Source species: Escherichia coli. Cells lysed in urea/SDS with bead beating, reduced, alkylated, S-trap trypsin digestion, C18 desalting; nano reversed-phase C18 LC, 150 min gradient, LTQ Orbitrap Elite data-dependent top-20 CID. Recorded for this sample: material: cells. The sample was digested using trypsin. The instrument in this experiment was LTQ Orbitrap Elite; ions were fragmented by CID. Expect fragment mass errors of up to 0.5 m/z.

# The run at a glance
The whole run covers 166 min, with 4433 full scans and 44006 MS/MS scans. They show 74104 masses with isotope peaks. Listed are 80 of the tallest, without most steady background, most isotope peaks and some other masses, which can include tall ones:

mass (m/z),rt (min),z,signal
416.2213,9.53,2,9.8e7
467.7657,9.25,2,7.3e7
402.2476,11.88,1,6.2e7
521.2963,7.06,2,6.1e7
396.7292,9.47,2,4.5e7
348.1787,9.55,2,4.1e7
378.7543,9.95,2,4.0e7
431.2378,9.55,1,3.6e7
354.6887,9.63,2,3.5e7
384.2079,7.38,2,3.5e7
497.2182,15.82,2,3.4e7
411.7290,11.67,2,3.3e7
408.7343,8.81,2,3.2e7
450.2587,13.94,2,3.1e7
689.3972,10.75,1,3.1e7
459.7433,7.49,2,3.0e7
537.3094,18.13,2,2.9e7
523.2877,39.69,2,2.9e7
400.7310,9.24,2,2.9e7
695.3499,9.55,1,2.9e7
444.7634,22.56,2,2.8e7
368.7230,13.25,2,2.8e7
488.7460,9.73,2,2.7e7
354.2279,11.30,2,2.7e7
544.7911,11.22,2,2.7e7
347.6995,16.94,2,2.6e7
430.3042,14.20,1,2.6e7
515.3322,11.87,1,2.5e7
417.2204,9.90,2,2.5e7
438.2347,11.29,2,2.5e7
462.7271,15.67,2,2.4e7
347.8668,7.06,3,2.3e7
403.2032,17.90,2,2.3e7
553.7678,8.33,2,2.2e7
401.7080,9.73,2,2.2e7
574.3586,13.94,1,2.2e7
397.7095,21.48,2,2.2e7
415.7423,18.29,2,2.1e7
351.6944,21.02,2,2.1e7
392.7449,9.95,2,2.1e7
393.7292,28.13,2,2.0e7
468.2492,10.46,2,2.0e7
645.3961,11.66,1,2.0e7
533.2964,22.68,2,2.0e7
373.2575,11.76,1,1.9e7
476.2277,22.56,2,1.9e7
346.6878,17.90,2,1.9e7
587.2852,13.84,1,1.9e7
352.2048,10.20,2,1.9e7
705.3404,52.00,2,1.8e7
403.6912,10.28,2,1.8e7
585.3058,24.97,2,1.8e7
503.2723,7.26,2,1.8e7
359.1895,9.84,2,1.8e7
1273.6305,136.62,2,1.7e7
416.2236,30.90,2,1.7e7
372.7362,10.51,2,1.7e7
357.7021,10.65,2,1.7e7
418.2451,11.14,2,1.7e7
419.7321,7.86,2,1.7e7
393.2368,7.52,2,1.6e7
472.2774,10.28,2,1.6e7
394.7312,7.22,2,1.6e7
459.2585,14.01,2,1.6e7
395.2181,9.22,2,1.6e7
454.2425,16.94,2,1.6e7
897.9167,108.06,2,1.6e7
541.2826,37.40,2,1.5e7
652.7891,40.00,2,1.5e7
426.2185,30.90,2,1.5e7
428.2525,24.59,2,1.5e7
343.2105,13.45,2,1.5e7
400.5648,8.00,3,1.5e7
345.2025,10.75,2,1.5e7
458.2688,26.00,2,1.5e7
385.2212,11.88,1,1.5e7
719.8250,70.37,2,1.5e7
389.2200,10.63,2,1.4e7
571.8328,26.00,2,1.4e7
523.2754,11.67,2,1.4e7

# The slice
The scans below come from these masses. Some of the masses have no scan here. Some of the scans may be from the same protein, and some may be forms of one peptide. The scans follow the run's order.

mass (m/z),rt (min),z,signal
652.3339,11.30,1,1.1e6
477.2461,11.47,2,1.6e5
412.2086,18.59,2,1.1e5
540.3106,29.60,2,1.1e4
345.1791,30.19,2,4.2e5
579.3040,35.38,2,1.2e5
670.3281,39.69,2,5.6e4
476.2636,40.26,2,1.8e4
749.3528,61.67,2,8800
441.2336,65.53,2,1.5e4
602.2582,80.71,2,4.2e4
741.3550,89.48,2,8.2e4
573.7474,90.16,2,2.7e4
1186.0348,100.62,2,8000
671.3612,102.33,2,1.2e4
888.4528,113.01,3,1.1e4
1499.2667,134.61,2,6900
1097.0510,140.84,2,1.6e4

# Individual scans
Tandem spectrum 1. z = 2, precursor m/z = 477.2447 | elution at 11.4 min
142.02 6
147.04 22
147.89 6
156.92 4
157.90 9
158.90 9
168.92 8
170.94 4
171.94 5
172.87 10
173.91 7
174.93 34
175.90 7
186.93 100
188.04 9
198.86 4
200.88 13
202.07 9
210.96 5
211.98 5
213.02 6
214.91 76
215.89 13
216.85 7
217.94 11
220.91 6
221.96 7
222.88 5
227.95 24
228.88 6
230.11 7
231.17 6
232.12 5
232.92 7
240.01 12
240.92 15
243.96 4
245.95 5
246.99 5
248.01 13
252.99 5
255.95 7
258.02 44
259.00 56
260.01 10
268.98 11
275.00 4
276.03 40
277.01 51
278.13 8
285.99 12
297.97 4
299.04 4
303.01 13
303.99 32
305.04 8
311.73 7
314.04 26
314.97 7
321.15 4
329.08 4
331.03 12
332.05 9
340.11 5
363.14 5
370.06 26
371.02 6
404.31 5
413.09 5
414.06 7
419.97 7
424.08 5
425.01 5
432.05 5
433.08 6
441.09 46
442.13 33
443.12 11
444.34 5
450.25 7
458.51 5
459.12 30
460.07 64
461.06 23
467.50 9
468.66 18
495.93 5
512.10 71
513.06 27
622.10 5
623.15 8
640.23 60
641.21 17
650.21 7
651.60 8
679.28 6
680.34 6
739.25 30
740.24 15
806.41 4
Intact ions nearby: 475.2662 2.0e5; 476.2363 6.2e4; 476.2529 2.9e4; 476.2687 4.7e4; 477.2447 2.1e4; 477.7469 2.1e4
Peaks accounted for:
174.93 y1
186.93 a2
214.91 b2
285.99 a3 or y2-18
303.99 y2
314.04 b3
370.06 y6^2+
441.09 y3
512.10 y4
623.15 y5-17
640.23 y5
641.21 y5 isotope
650.21 b6
739.25 y6
740.24 y6 isotope
Rank 1: DVVQAHER
Chance of being right: 99%

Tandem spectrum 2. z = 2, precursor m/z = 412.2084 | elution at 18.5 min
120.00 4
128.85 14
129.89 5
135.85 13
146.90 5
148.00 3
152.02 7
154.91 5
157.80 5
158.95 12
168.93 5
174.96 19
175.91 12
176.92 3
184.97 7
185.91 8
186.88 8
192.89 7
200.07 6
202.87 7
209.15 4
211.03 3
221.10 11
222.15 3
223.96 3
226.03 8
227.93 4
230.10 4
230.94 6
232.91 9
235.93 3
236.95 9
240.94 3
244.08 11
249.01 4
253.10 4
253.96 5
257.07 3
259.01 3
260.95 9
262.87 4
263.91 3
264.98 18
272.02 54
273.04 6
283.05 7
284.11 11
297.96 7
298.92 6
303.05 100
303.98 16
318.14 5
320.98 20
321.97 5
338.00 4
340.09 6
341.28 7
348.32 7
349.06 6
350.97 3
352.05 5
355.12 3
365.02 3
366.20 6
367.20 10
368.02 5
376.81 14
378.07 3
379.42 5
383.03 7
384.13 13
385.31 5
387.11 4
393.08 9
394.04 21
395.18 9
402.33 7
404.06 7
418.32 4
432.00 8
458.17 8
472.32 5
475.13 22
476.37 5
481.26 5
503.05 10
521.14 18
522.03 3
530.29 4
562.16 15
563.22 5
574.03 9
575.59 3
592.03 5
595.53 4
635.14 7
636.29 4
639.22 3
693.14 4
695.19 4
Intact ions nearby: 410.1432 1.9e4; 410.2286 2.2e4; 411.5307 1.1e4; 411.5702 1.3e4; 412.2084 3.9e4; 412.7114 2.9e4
Peaks accounted for:
135.85 immonium Y
174.96 y1
236.95 a2
264.98 b2
303.05 y3
365.02 a3
393.08 b3
503.05 b4-18
521.14 b4
522.03 b4 isotope
Rank 1: TYQQAGR
Chance of being right: 80%

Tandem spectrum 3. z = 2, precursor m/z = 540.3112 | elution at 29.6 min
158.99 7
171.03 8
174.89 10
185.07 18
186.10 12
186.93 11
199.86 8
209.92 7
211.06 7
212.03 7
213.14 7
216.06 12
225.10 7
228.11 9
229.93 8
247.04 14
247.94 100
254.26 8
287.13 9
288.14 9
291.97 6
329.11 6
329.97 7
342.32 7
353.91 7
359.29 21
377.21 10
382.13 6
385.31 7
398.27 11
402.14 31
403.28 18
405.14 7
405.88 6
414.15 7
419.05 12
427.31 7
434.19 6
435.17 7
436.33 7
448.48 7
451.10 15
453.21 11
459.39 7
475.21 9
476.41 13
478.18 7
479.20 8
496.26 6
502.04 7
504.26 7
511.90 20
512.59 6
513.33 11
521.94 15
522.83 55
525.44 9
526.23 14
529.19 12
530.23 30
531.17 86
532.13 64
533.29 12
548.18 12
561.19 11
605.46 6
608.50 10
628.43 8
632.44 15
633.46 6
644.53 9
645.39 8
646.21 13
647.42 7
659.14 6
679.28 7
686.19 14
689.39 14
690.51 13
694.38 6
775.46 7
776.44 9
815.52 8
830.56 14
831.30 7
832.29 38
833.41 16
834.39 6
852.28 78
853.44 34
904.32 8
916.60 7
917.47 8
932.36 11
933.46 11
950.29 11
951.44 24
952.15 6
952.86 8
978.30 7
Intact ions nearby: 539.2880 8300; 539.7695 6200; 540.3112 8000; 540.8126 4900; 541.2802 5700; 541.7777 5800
Peaks accounted for:
209.92 b2-18
211.06 b2-17
228.11 b2
247.94 y2
377.21 y3
476.41 y8^2+
531.17 parent-18^2+
561.19 y5
632.44 b5
633.46 b5 isotope
686.19 b6-17
689.39 y6
832.29 b7
833.41 b7 isotope
852.28 y7
853.44 y7 isotope
951.44 y8
Rank 1: KVYQLAETK
Chance of being right: 99%

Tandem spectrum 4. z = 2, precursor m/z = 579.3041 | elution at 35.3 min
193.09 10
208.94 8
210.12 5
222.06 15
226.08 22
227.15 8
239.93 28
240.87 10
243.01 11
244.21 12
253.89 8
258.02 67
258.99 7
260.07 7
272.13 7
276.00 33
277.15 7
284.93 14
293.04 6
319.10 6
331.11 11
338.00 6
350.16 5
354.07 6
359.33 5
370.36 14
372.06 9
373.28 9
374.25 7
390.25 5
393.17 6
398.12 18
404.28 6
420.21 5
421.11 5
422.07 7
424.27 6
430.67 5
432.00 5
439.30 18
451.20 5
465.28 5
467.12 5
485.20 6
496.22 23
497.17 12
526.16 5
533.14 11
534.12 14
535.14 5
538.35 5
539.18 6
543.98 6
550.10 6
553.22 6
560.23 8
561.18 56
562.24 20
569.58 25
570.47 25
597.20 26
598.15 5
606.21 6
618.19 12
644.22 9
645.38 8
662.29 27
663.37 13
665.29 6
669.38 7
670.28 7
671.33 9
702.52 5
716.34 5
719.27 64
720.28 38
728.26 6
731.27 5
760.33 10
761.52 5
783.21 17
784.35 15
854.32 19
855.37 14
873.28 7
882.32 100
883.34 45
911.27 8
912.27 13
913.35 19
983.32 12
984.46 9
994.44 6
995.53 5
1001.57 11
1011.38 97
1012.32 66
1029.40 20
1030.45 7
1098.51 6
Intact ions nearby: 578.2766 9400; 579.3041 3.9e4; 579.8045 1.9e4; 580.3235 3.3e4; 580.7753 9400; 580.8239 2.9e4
Peaks accounted for:
258.02 y2-18
276.00 y2
284.93 b2
398.12 b3
421.11 y3-18
422.07 y3-17
496.22 y4
561.18 b4
562.24 b4 isotope
597.20 y5
598.15 y5 isotope
644.22 b5-18
662.29 b5
663.37 b5 isotope
719.27 b6
720.28 b6 isotope
760.33 y6
761.52 y6 isotope
854.32 a7
873.28 y7
882.32 b7
883.34 b7 isotope
994.44 b8-17
1011.38 b8
1012.32 b8 isotope
Rank 1: RQLYTGYEK
Chance of being right: 99%

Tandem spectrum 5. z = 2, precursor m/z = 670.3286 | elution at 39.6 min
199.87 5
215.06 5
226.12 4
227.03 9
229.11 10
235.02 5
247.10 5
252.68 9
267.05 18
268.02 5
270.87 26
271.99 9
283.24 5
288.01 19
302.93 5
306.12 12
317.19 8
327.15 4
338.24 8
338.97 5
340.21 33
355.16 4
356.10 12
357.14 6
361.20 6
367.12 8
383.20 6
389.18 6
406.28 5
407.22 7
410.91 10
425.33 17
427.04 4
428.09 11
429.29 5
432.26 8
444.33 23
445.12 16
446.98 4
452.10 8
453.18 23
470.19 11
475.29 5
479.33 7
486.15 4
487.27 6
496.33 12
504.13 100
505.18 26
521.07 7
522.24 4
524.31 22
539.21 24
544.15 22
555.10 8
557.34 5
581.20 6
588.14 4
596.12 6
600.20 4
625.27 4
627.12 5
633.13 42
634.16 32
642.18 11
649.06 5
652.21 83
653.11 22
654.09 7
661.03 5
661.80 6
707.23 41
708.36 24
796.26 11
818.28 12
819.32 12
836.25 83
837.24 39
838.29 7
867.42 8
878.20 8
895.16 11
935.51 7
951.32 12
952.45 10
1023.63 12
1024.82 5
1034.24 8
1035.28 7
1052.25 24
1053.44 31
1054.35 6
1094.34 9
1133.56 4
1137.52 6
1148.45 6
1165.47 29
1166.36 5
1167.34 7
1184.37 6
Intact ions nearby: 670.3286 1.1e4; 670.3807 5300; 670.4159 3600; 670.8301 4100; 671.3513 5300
Peaks accounted for:
288.01 b2
389.18 b3
428.09 y4-17
445.12 y4
486.15 b4-18
504.13 b4
505.18 b4 isotope
544.15 y5
633.13 b5
707.23 y6
708.36 y6 isotope
796.26 b6
818.28 y7-18
836.25 y7
837.24 y7 isotope
878.20 b7-17
895.16 b7
951.32 y8
1052.25 y9
1094.34 b9
1148.45 b10-17
1165.47 b10
1166.36 b10 isotope
Rank 1: MRTDEYVQAAR
Chance of being right: 99%

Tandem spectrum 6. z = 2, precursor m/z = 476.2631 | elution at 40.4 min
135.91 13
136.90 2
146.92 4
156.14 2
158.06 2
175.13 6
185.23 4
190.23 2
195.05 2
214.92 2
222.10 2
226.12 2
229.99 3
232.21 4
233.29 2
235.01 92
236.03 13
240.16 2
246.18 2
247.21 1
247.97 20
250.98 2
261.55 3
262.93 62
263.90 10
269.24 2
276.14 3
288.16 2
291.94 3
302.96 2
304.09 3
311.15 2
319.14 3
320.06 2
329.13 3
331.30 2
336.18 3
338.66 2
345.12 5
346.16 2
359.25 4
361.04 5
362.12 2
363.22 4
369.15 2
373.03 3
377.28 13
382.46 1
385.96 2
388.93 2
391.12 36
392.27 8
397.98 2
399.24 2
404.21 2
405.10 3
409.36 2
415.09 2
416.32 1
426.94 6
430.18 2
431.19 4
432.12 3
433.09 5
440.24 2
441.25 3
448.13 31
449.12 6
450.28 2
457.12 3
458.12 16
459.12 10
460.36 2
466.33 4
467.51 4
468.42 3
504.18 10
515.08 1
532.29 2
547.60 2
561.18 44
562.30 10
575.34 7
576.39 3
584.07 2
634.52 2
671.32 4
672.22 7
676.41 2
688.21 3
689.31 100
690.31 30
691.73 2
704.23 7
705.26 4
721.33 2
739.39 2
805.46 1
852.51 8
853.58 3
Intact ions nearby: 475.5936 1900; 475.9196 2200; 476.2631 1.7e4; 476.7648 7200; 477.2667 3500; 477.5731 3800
Relative to scan 3, this peptide measures about 128.10 Da lighter. The peaks in common include scan 3's y2, y3, y5, y6 and y7. Shifted by that mass: that scan's b5 to 504.18 (b4 here), b7 to 704.23 (b6 here).
Peaks accounted for:
135.91 immonium Y
146.92 y1
235.01 a2
247.97 y2
262.93 b2
373.03 b3-18
377.28 y3
391.12 b3
392.27 b3 isotope
431.19 y4-17
448.13 y4
449.12 y4 isotope
504.18 b4
561.18 y5
562.30 y5 isotope
575.34 b5
576.39 b5 isotope
671.32 y6-18
672.22 y6-17
689.31 y6
690.31 y6 isotope
704.23 b6
705.26 b6 isotope
852.51 y7
853.58 y7 isotope
Rank 1: VYQLAETK
Chance of being right: 99%

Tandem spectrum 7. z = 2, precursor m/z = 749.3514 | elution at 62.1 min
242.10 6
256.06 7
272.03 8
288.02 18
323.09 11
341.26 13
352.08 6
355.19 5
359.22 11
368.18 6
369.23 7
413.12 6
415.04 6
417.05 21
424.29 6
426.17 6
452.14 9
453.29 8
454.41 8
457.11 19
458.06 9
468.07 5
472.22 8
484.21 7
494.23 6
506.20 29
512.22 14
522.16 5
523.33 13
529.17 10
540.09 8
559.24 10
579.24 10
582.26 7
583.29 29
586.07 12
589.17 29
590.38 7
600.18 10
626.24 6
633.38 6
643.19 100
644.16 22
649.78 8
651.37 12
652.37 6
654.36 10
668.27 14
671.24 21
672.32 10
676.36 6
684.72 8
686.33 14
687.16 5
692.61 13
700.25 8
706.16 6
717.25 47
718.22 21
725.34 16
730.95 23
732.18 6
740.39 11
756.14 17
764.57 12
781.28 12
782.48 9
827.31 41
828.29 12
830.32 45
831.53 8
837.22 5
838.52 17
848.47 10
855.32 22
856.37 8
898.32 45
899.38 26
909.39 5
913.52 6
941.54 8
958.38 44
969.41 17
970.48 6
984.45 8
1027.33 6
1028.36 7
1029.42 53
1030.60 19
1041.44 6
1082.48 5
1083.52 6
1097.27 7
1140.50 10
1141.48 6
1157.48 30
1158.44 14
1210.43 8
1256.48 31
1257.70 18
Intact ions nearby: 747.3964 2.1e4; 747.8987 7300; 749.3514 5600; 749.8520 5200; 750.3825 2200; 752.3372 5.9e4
Peaks accounted for:
415.04 b4
457.11 y3
529.17 b5
582.26 b6-18
586.07 y4
600.18 b6
626.24 y5-17
643.19 y5
644.16 y5 isotope
671.24 b7
672.32 b7 isotope
740.39 parent-18^2+
756.14 y6
827.31 y7
828.29 y7 isotope
855.32 b9
856.37 b9 isotope
898.32 y8
899.38 y8 isotope
969.41 y9
970.48 y9 isotope
1041.44 b11
1083.52 y10
Rank 1: VGEENAAALGEYM(+15.99)K
Chance of being right: 99%

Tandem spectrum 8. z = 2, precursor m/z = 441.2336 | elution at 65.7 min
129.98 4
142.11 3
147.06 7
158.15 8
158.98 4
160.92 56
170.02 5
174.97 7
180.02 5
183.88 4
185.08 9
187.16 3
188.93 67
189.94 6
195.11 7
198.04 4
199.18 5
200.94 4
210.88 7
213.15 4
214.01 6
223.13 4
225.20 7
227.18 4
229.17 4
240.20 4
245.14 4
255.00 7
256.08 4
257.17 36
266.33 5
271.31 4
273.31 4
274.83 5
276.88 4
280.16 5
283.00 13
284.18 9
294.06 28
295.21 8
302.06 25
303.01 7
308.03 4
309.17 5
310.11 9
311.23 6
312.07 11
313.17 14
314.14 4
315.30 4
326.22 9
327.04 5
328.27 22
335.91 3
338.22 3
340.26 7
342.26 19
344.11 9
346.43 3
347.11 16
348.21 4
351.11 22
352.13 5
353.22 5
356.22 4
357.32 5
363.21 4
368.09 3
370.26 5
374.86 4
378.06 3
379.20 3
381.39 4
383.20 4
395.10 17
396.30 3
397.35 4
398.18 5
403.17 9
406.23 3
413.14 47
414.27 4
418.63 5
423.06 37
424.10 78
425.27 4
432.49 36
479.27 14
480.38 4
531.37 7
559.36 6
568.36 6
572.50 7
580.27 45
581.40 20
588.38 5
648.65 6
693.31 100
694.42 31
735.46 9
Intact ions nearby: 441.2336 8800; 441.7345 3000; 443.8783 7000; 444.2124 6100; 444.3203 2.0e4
Peaks accounted for:
129.98 y1-17
147.06 y1
160.92 a2
188.93 b2
294.06 y2
302.06 b3
347.11 y6^2+
351.11 y3
352.13 y3 isotope
403.17 b4
413.14 y7^2+
432.49 parent-18^2+
479.27 y4
480.38 y4 isotope
580.27 y5
581.40 y5 isotope
693.31 y6
694.42 y6 isotope
Rank 1: GMLTQGFK
Chance of being right: 99%

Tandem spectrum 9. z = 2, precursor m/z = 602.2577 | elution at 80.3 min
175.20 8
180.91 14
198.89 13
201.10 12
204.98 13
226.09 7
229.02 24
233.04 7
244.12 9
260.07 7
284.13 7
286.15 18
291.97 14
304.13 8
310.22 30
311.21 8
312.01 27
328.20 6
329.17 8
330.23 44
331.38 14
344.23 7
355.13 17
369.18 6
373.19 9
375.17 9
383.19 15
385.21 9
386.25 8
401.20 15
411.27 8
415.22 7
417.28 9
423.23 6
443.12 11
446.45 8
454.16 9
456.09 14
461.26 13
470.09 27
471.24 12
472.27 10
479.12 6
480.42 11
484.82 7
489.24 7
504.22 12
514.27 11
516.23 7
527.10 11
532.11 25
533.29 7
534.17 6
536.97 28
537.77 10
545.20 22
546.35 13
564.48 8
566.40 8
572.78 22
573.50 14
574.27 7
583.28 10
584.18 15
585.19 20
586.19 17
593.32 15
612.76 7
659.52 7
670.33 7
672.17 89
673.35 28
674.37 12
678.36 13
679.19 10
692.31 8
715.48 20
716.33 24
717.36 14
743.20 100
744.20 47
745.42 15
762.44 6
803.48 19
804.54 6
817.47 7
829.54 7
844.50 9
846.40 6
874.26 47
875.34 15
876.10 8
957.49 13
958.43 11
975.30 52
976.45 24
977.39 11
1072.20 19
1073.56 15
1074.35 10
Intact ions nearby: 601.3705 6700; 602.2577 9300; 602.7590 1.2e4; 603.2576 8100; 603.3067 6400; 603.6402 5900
Peaks accounted for:
201.10 a2
229.02 b2
310.22 y2
312.01 b3-18
330.23 b3
443.12 b4-18
470.09 y3
479.12 y8-18^2+
532.11 b5
533.29 b5 isotope
585.19 b6-18
593.32 parent-18^2+
672.17 y5
673.35 y5 isotope
743.20 y6
744.20 y6 isotope
874.26 y7
875.34 y7 isotope
975.30 y8
976.45 y8 isotope
Rank 1: MPTMAAMC(+57.02)YK
Chance of being right: 99%

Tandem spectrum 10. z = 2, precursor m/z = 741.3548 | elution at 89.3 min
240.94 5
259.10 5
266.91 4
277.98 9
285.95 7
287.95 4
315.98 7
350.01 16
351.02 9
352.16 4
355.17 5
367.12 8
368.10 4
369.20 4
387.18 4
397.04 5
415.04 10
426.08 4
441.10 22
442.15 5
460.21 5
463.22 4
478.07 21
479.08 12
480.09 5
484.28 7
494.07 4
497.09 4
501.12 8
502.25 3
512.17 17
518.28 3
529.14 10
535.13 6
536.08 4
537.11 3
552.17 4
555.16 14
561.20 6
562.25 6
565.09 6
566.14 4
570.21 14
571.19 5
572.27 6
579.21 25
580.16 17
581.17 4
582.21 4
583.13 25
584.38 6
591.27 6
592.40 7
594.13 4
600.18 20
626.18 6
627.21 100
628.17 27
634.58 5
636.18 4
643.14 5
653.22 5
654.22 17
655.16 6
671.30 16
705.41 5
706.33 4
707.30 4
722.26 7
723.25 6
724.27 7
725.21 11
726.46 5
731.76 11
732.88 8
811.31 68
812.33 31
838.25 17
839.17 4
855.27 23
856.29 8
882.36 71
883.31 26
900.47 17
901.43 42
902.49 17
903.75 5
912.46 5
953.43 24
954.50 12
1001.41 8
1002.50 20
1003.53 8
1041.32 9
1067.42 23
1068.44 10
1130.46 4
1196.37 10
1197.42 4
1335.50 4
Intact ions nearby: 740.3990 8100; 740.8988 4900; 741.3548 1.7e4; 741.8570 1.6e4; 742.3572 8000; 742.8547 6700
Compared with scan 7, this peptide measures about 15.99 Da lighter. Recurring here: scan 7's b4, b5, b6, b7, b9 and b11. Shifted by that mass: that scan's y3 to 441.10, y4 to 570.21, y5 to 627.21, y7 to 811.31, y8 to 882.36.
Peaks accounted for:
277.98 y2
387.18 a4
415.04 b4
441.10 y3
442.15 y3 isotope
501.12 a5
512.17 b5-17
529.14 b5
552.17 y4-18
570.21 y4
571.19 y4 isotope
572.27 a6
582.21 b6-18
583.13 b6-17
600.18 b6
627.21 y5
628.17 y5 isotope
653.22 b7-18
654.22 b7-17
655.16 b7-17 isotope
671.30 b7
722.26 y6-18
724.27 b8-18
725.21 b8-17
811.31 y7
812.33 y7 isotope
838.25 b9-17
839.17 b9-17 isotope
855.27 b9
856.29 b9 isotope
882.36 y8
883.31 y8 isotope
912.46 b10
953.43 y9
954.50 y9 isotope
1041.32 b11
1067.42 y10
1068.44 y10 isotope
1196.37 y11
1197.42 y11 isotope
1335.50 b13
Rank 1: VGEENAAALGEYMK
Chance of being right: 99%

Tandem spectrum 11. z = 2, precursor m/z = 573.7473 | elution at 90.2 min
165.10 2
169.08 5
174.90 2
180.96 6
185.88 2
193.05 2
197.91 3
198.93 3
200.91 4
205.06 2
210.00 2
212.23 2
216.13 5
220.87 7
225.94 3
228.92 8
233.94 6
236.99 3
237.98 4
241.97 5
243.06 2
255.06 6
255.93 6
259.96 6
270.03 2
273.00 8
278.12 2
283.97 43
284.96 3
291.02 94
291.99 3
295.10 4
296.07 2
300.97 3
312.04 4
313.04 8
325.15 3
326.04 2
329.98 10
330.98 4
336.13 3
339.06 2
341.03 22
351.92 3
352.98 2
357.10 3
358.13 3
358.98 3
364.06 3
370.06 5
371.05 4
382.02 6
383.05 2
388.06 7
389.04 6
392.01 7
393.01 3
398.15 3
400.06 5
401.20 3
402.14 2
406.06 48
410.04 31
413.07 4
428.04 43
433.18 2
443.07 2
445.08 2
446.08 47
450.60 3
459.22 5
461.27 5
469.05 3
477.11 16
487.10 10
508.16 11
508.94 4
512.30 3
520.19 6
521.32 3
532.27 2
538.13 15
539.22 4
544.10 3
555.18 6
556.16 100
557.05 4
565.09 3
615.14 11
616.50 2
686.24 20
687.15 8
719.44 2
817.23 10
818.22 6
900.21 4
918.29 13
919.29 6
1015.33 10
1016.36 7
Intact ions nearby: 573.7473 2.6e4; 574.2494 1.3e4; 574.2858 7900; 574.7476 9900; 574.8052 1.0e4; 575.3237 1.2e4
Compared with scan 9, the neutral mass is about 57.02 Da lighter. Shared peaks include scan 9's b2 and b3. Moved by the same mass: that scan's y3 to 413.07, y5 to 615.14, y6 to 686.24, y7 to 817.23, y8 to 918.29.
Peaks accounted for:
228.92 b2
312.04 b3-18
329.98 b3
413.07 y3
443.07 b4-18
508.16 y9^2+
544.10 y4
615.14 y5
686.24 y6
687.15 y6 isotope
817.23 y7
818.22 y7 isotope
918.29 y8
919.29 y8 isotope
1015.33 y9
1016.36 y9 isotope
Rank 1: MPTMAAMCYK
Chance of being right: 85%

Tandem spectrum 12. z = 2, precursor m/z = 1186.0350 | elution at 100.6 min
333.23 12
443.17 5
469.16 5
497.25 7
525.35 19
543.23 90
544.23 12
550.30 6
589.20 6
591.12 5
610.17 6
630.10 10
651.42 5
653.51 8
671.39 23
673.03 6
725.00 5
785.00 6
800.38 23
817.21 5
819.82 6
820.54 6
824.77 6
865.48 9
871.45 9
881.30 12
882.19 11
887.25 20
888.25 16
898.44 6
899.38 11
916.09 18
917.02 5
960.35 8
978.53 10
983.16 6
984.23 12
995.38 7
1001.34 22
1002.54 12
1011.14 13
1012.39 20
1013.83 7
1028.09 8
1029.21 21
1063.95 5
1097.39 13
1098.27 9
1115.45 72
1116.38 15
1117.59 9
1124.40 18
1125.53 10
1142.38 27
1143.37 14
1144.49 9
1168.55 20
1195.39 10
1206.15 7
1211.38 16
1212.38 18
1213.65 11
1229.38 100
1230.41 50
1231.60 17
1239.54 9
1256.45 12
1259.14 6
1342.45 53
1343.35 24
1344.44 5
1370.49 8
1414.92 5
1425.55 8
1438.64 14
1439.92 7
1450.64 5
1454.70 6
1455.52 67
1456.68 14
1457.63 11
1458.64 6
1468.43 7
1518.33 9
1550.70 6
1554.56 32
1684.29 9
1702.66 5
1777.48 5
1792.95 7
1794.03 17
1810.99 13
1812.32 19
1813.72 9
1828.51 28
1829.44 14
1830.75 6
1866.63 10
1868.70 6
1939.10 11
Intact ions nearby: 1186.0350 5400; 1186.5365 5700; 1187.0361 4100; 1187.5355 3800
Peaks accounted for:
543.23 y4
544.23 y4 isotope
898.44 b7
1012.39 y10-17
1029.21 y10
1124.40 b9-17
1125.53 b9-17 isotope
1212.38 y12-18
1230.41 y12
1231.60 y12 isotope
1342.45 b11
1343.35 b11 isotope
1455.52 y14-18
1456.68 y14-18 isotope
1828.51 b17
1829.44 b17 isotope
Rank 1: FWAGYSWQDNSDGSGAVRPDR
Chance of being right: 90%

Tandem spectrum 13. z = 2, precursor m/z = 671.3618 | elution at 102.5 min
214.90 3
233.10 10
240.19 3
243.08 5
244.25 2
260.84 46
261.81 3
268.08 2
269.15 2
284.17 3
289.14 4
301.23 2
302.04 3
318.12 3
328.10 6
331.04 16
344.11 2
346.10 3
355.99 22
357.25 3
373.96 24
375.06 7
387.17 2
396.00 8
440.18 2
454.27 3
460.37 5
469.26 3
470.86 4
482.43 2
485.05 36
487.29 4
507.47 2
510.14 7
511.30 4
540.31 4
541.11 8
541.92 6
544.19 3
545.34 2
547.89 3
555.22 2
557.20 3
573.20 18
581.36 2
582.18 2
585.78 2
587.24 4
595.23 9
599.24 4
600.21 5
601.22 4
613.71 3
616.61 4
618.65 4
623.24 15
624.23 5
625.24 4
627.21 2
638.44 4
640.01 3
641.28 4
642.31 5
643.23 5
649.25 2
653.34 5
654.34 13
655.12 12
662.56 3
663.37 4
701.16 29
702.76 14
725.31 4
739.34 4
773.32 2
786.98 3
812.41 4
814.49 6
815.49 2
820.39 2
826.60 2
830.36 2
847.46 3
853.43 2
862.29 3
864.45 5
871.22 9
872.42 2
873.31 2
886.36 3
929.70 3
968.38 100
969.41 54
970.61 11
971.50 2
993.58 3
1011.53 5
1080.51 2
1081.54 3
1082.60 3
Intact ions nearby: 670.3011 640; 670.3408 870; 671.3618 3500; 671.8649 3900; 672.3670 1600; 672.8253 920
Peaks accounted for:
260.84 b2
331.04 y3
346.10 a3
355.99 b3-18
373.96 b3
375.06 b3 isotope
485.05 y9^2+
510.14 b5-18
573.20 y5
623.24 b6-18
624.23 b6-18 isotope
701.16 y6
871.22 y8
968.38 y9
969.41 y9 isotope
Rank 1: EMLPGIQLESPK
Chance of being right: 99%

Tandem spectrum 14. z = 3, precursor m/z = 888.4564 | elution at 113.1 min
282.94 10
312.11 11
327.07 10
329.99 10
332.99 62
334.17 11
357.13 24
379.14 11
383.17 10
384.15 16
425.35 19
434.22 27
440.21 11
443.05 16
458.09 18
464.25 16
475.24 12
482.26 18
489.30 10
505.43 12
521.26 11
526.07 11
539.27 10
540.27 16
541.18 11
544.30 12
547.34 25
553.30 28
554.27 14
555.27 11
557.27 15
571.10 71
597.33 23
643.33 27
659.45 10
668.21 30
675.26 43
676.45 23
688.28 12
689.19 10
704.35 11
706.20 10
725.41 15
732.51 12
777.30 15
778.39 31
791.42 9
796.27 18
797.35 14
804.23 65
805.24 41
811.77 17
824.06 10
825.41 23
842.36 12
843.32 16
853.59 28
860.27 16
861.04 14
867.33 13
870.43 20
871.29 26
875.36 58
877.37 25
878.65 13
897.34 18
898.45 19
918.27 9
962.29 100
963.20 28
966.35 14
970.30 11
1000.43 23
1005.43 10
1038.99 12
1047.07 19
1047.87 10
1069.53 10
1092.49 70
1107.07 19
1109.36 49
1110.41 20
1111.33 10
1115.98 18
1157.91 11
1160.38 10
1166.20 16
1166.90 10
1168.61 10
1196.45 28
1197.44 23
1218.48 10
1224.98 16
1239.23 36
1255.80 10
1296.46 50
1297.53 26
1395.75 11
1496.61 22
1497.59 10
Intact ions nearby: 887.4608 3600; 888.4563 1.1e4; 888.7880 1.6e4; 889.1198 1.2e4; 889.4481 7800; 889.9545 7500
Peaks accounted for:
332.99 y3
434.22 y4
458.09 b4
547.34 y5
571.10 b5
668.21 b6
675.26 y6
676.45 y6 isotope
725.41 b7 or b13-18^2+
778.39 b14^2+
804.23 y7
805.24 y7 isotope
875.36 y8
962.29 y9
963.20 y9 isotope
1047.07 y19^2+
1092.49 y10-17
1109.36 y10
1110.41 y10 isotope
1166.20 b21^2+
1196.45 y11
1197.44 y11 isotope
1224.98 y22^2+
1496.61 y14
1497.59 y14 isotope
Rank 1: TIQDLPGKWQAQTSFSAEQLTGEK
Chance of being right: 99%

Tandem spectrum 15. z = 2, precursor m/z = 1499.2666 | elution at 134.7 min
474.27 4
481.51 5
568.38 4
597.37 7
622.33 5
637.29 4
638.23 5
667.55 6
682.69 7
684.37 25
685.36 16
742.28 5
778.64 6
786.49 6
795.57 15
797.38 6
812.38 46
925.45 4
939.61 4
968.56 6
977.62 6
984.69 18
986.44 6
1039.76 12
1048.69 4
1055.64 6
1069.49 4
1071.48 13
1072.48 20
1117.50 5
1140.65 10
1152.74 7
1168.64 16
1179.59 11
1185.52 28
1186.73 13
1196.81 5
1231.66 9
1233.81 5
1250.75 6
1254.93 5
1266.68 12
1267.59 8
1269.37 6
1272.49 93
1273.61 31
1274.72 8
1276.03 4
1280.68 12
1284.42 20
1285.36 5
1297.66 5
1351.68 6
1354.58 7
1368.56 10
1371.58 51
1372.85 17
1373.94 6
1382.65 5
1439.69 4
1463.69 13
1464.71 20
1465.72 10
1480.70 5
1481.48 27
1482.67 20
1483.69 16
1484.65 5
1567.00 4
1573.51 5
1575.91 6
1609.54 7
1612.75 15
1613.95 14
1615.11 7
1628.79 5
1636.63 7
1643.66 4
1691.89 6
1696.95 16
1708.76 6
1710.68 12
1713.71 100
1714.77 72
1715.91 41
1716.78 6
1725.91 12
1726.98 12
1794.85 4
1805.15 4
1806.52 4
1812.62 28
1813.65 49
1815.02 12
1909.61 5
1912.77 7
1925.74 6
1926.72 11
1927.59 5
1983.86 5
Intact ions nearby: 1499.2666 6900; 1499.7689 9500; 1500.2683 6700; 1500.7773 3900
Peaks accounted for:
474.27 y3
684.37 y5
742.28 b7
812.38 y6
984.69 y8
1071.48 y9
1072.48 b10
1168.64 b11-17 or y10-17
1185.52 y10 or b11
1266.68 b12-18
1272.49 y11
1273.61 y11 isotope
1284.42 b12
1285.36 b12 isotope
1354.58 y12-17
1368.56 b13-17
1371.58 y12
1463.69 y26^2+
1480.70 b14-18
1609.54 b15-17
1612.75 y14
1708.76 b16-17
1713.71 y15
1714.77 y15 isotope
1725.91 b16
1726.98 b16 isotope
1812.62 b17 or y16
1926.72 b18
1927.59 b18 isotope
Rank 1: AQNSNLNSDQLVTLQVSNSGDQPLWLR
Chance of being right: 99%

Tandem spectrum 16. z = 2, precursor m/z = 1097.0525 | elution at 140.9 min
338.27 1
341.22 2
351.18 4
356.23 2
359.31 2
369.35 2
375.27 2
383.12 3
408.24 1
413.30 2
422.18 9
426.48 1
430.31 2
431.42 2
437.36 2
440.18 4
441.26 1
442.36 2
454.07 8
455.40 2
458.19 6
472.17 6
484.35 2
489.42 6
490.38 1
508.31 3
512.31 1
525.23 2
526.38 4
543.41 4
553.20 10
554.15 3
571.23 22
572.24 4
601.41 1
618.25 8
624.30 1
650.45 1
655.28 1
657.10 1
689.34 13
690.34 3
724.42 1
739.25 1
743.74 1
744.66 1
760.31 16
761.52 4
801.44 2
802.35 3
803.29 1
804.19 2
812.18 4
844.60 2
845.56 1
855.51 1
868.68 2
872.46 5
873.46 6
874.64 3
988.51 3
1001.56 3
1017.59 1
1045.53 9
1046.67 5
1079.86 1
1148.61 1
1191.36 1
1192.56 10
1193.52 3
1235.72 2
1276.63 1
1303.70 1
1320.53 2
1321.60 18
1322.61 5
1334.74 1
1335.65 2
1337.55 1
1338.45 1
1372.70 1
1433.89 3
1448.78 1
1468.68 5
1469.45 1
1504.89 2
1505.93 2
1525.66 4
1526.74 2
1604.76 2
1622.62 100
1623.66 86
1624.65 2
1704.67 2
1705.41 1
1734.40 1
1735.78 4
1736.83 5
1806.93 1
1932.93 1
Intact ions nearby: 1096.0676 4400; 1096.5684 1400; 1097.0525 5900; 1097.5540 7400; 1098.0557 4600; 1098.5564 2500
Peaks accounted for:
430.31 a5
440.18 b5-18
441.26 b5-18 isotope
458.19 b5
472.17 y4-17
489.42 y4
490.38 y4 isotope
543.41 a6
553.20 b6-18
554.15 b6-18 isotope
571.23 b6
572.24 b6 isotope
618.25 y5
689.34 y6
690.34 y6 isotope
760.31 y7
872.46 b9
873.46 y8
874.64 y8 isotope
988.51 y9
1001.56 b10
1045.53 y10
1046.67 y10 isotope
1192.56 y11
1193.52 y11 isotope
1320.53 b13
1321.60 y12
1322.61 y12 isotope
1468.68 y13
1504.89 b15
1505.93 b15 isotope
1525.66 y14
1526.74 y14 isotope
1604.76 y15-18
1622.62 y15
1623.66 y15 isotope
1735.78 y16
1736.83 y16 isotope
Rank 1: EAVSALPGFEFGDIAAENLSR
Chance of being right: 99%

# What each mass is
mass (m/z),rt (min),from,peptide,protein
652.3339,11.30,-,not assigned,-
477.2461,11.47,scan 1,DVVQAHER,nrdD
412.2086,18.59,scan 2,TYQQAGR (uncertain),"yniB, if the peptide is right"
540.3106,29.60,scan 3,KVYQLAETK,yaiW
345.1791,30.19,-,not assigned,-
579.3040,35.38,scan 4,RQLYTGYEK,gltA
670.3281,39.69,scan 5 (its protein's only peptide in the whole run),MRTDEYVQAAR,dam (rests on one peptide)
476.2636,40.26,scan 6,VYQLAETK,yaiW
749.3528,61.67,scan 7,VGEENAAALGEYM(+15.99)K,ltaE
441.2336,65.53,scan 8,GMLTQGFK,nrdD
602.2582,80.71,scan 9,MPTMAAMC(+57.02)YK,gltA
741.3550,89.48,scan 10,VGEENAAALGEYMK,ltaE
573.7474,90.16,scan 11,MPTMAAMCYK,gltA
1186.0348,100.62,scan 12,FWAGYSWQDNSDGSGAVRPDR,yfhM
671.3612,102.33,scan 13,EMLPGIQLESPK,yaiW
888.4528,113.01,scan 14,TIQDLPGKWQAQTSFSAEQLTGEK,yfhM
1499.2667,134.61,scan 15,AQNSNLNSDQLVTLQVSNSGDQPLWLR,yfhM
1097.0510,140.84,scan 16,EAVSALPGFEFGDIAAENLSR,yfhM

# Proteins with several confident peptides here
- Scans 1 and 8: 2 peptides of Anaerobic ribonucleoside-triphosphate reductase (nrdD, P28903). These scans cover residues 149-156 and 182-189 of its 712 residues.
- Scans 3, 6 and 13: 3 peptides of Uncharacterized protein YaiW (yaiW, P77562). These scans cover residues 313-321 and 329-340 of its 364 residues.
- Scans 4, 9 and 11: 2 peptides of Citrate synthase (gltA, P0ABH7). These scans cover residues 169-178 and 410-418 of its 427 residues.
- Scans 12, 14, 15 and 16: 4 peptides of Alpha-2-macroglobulin (yfhM, P76578). These scans cover residues 534-554, 737-757 and 1437-1487 of its 1653 residues.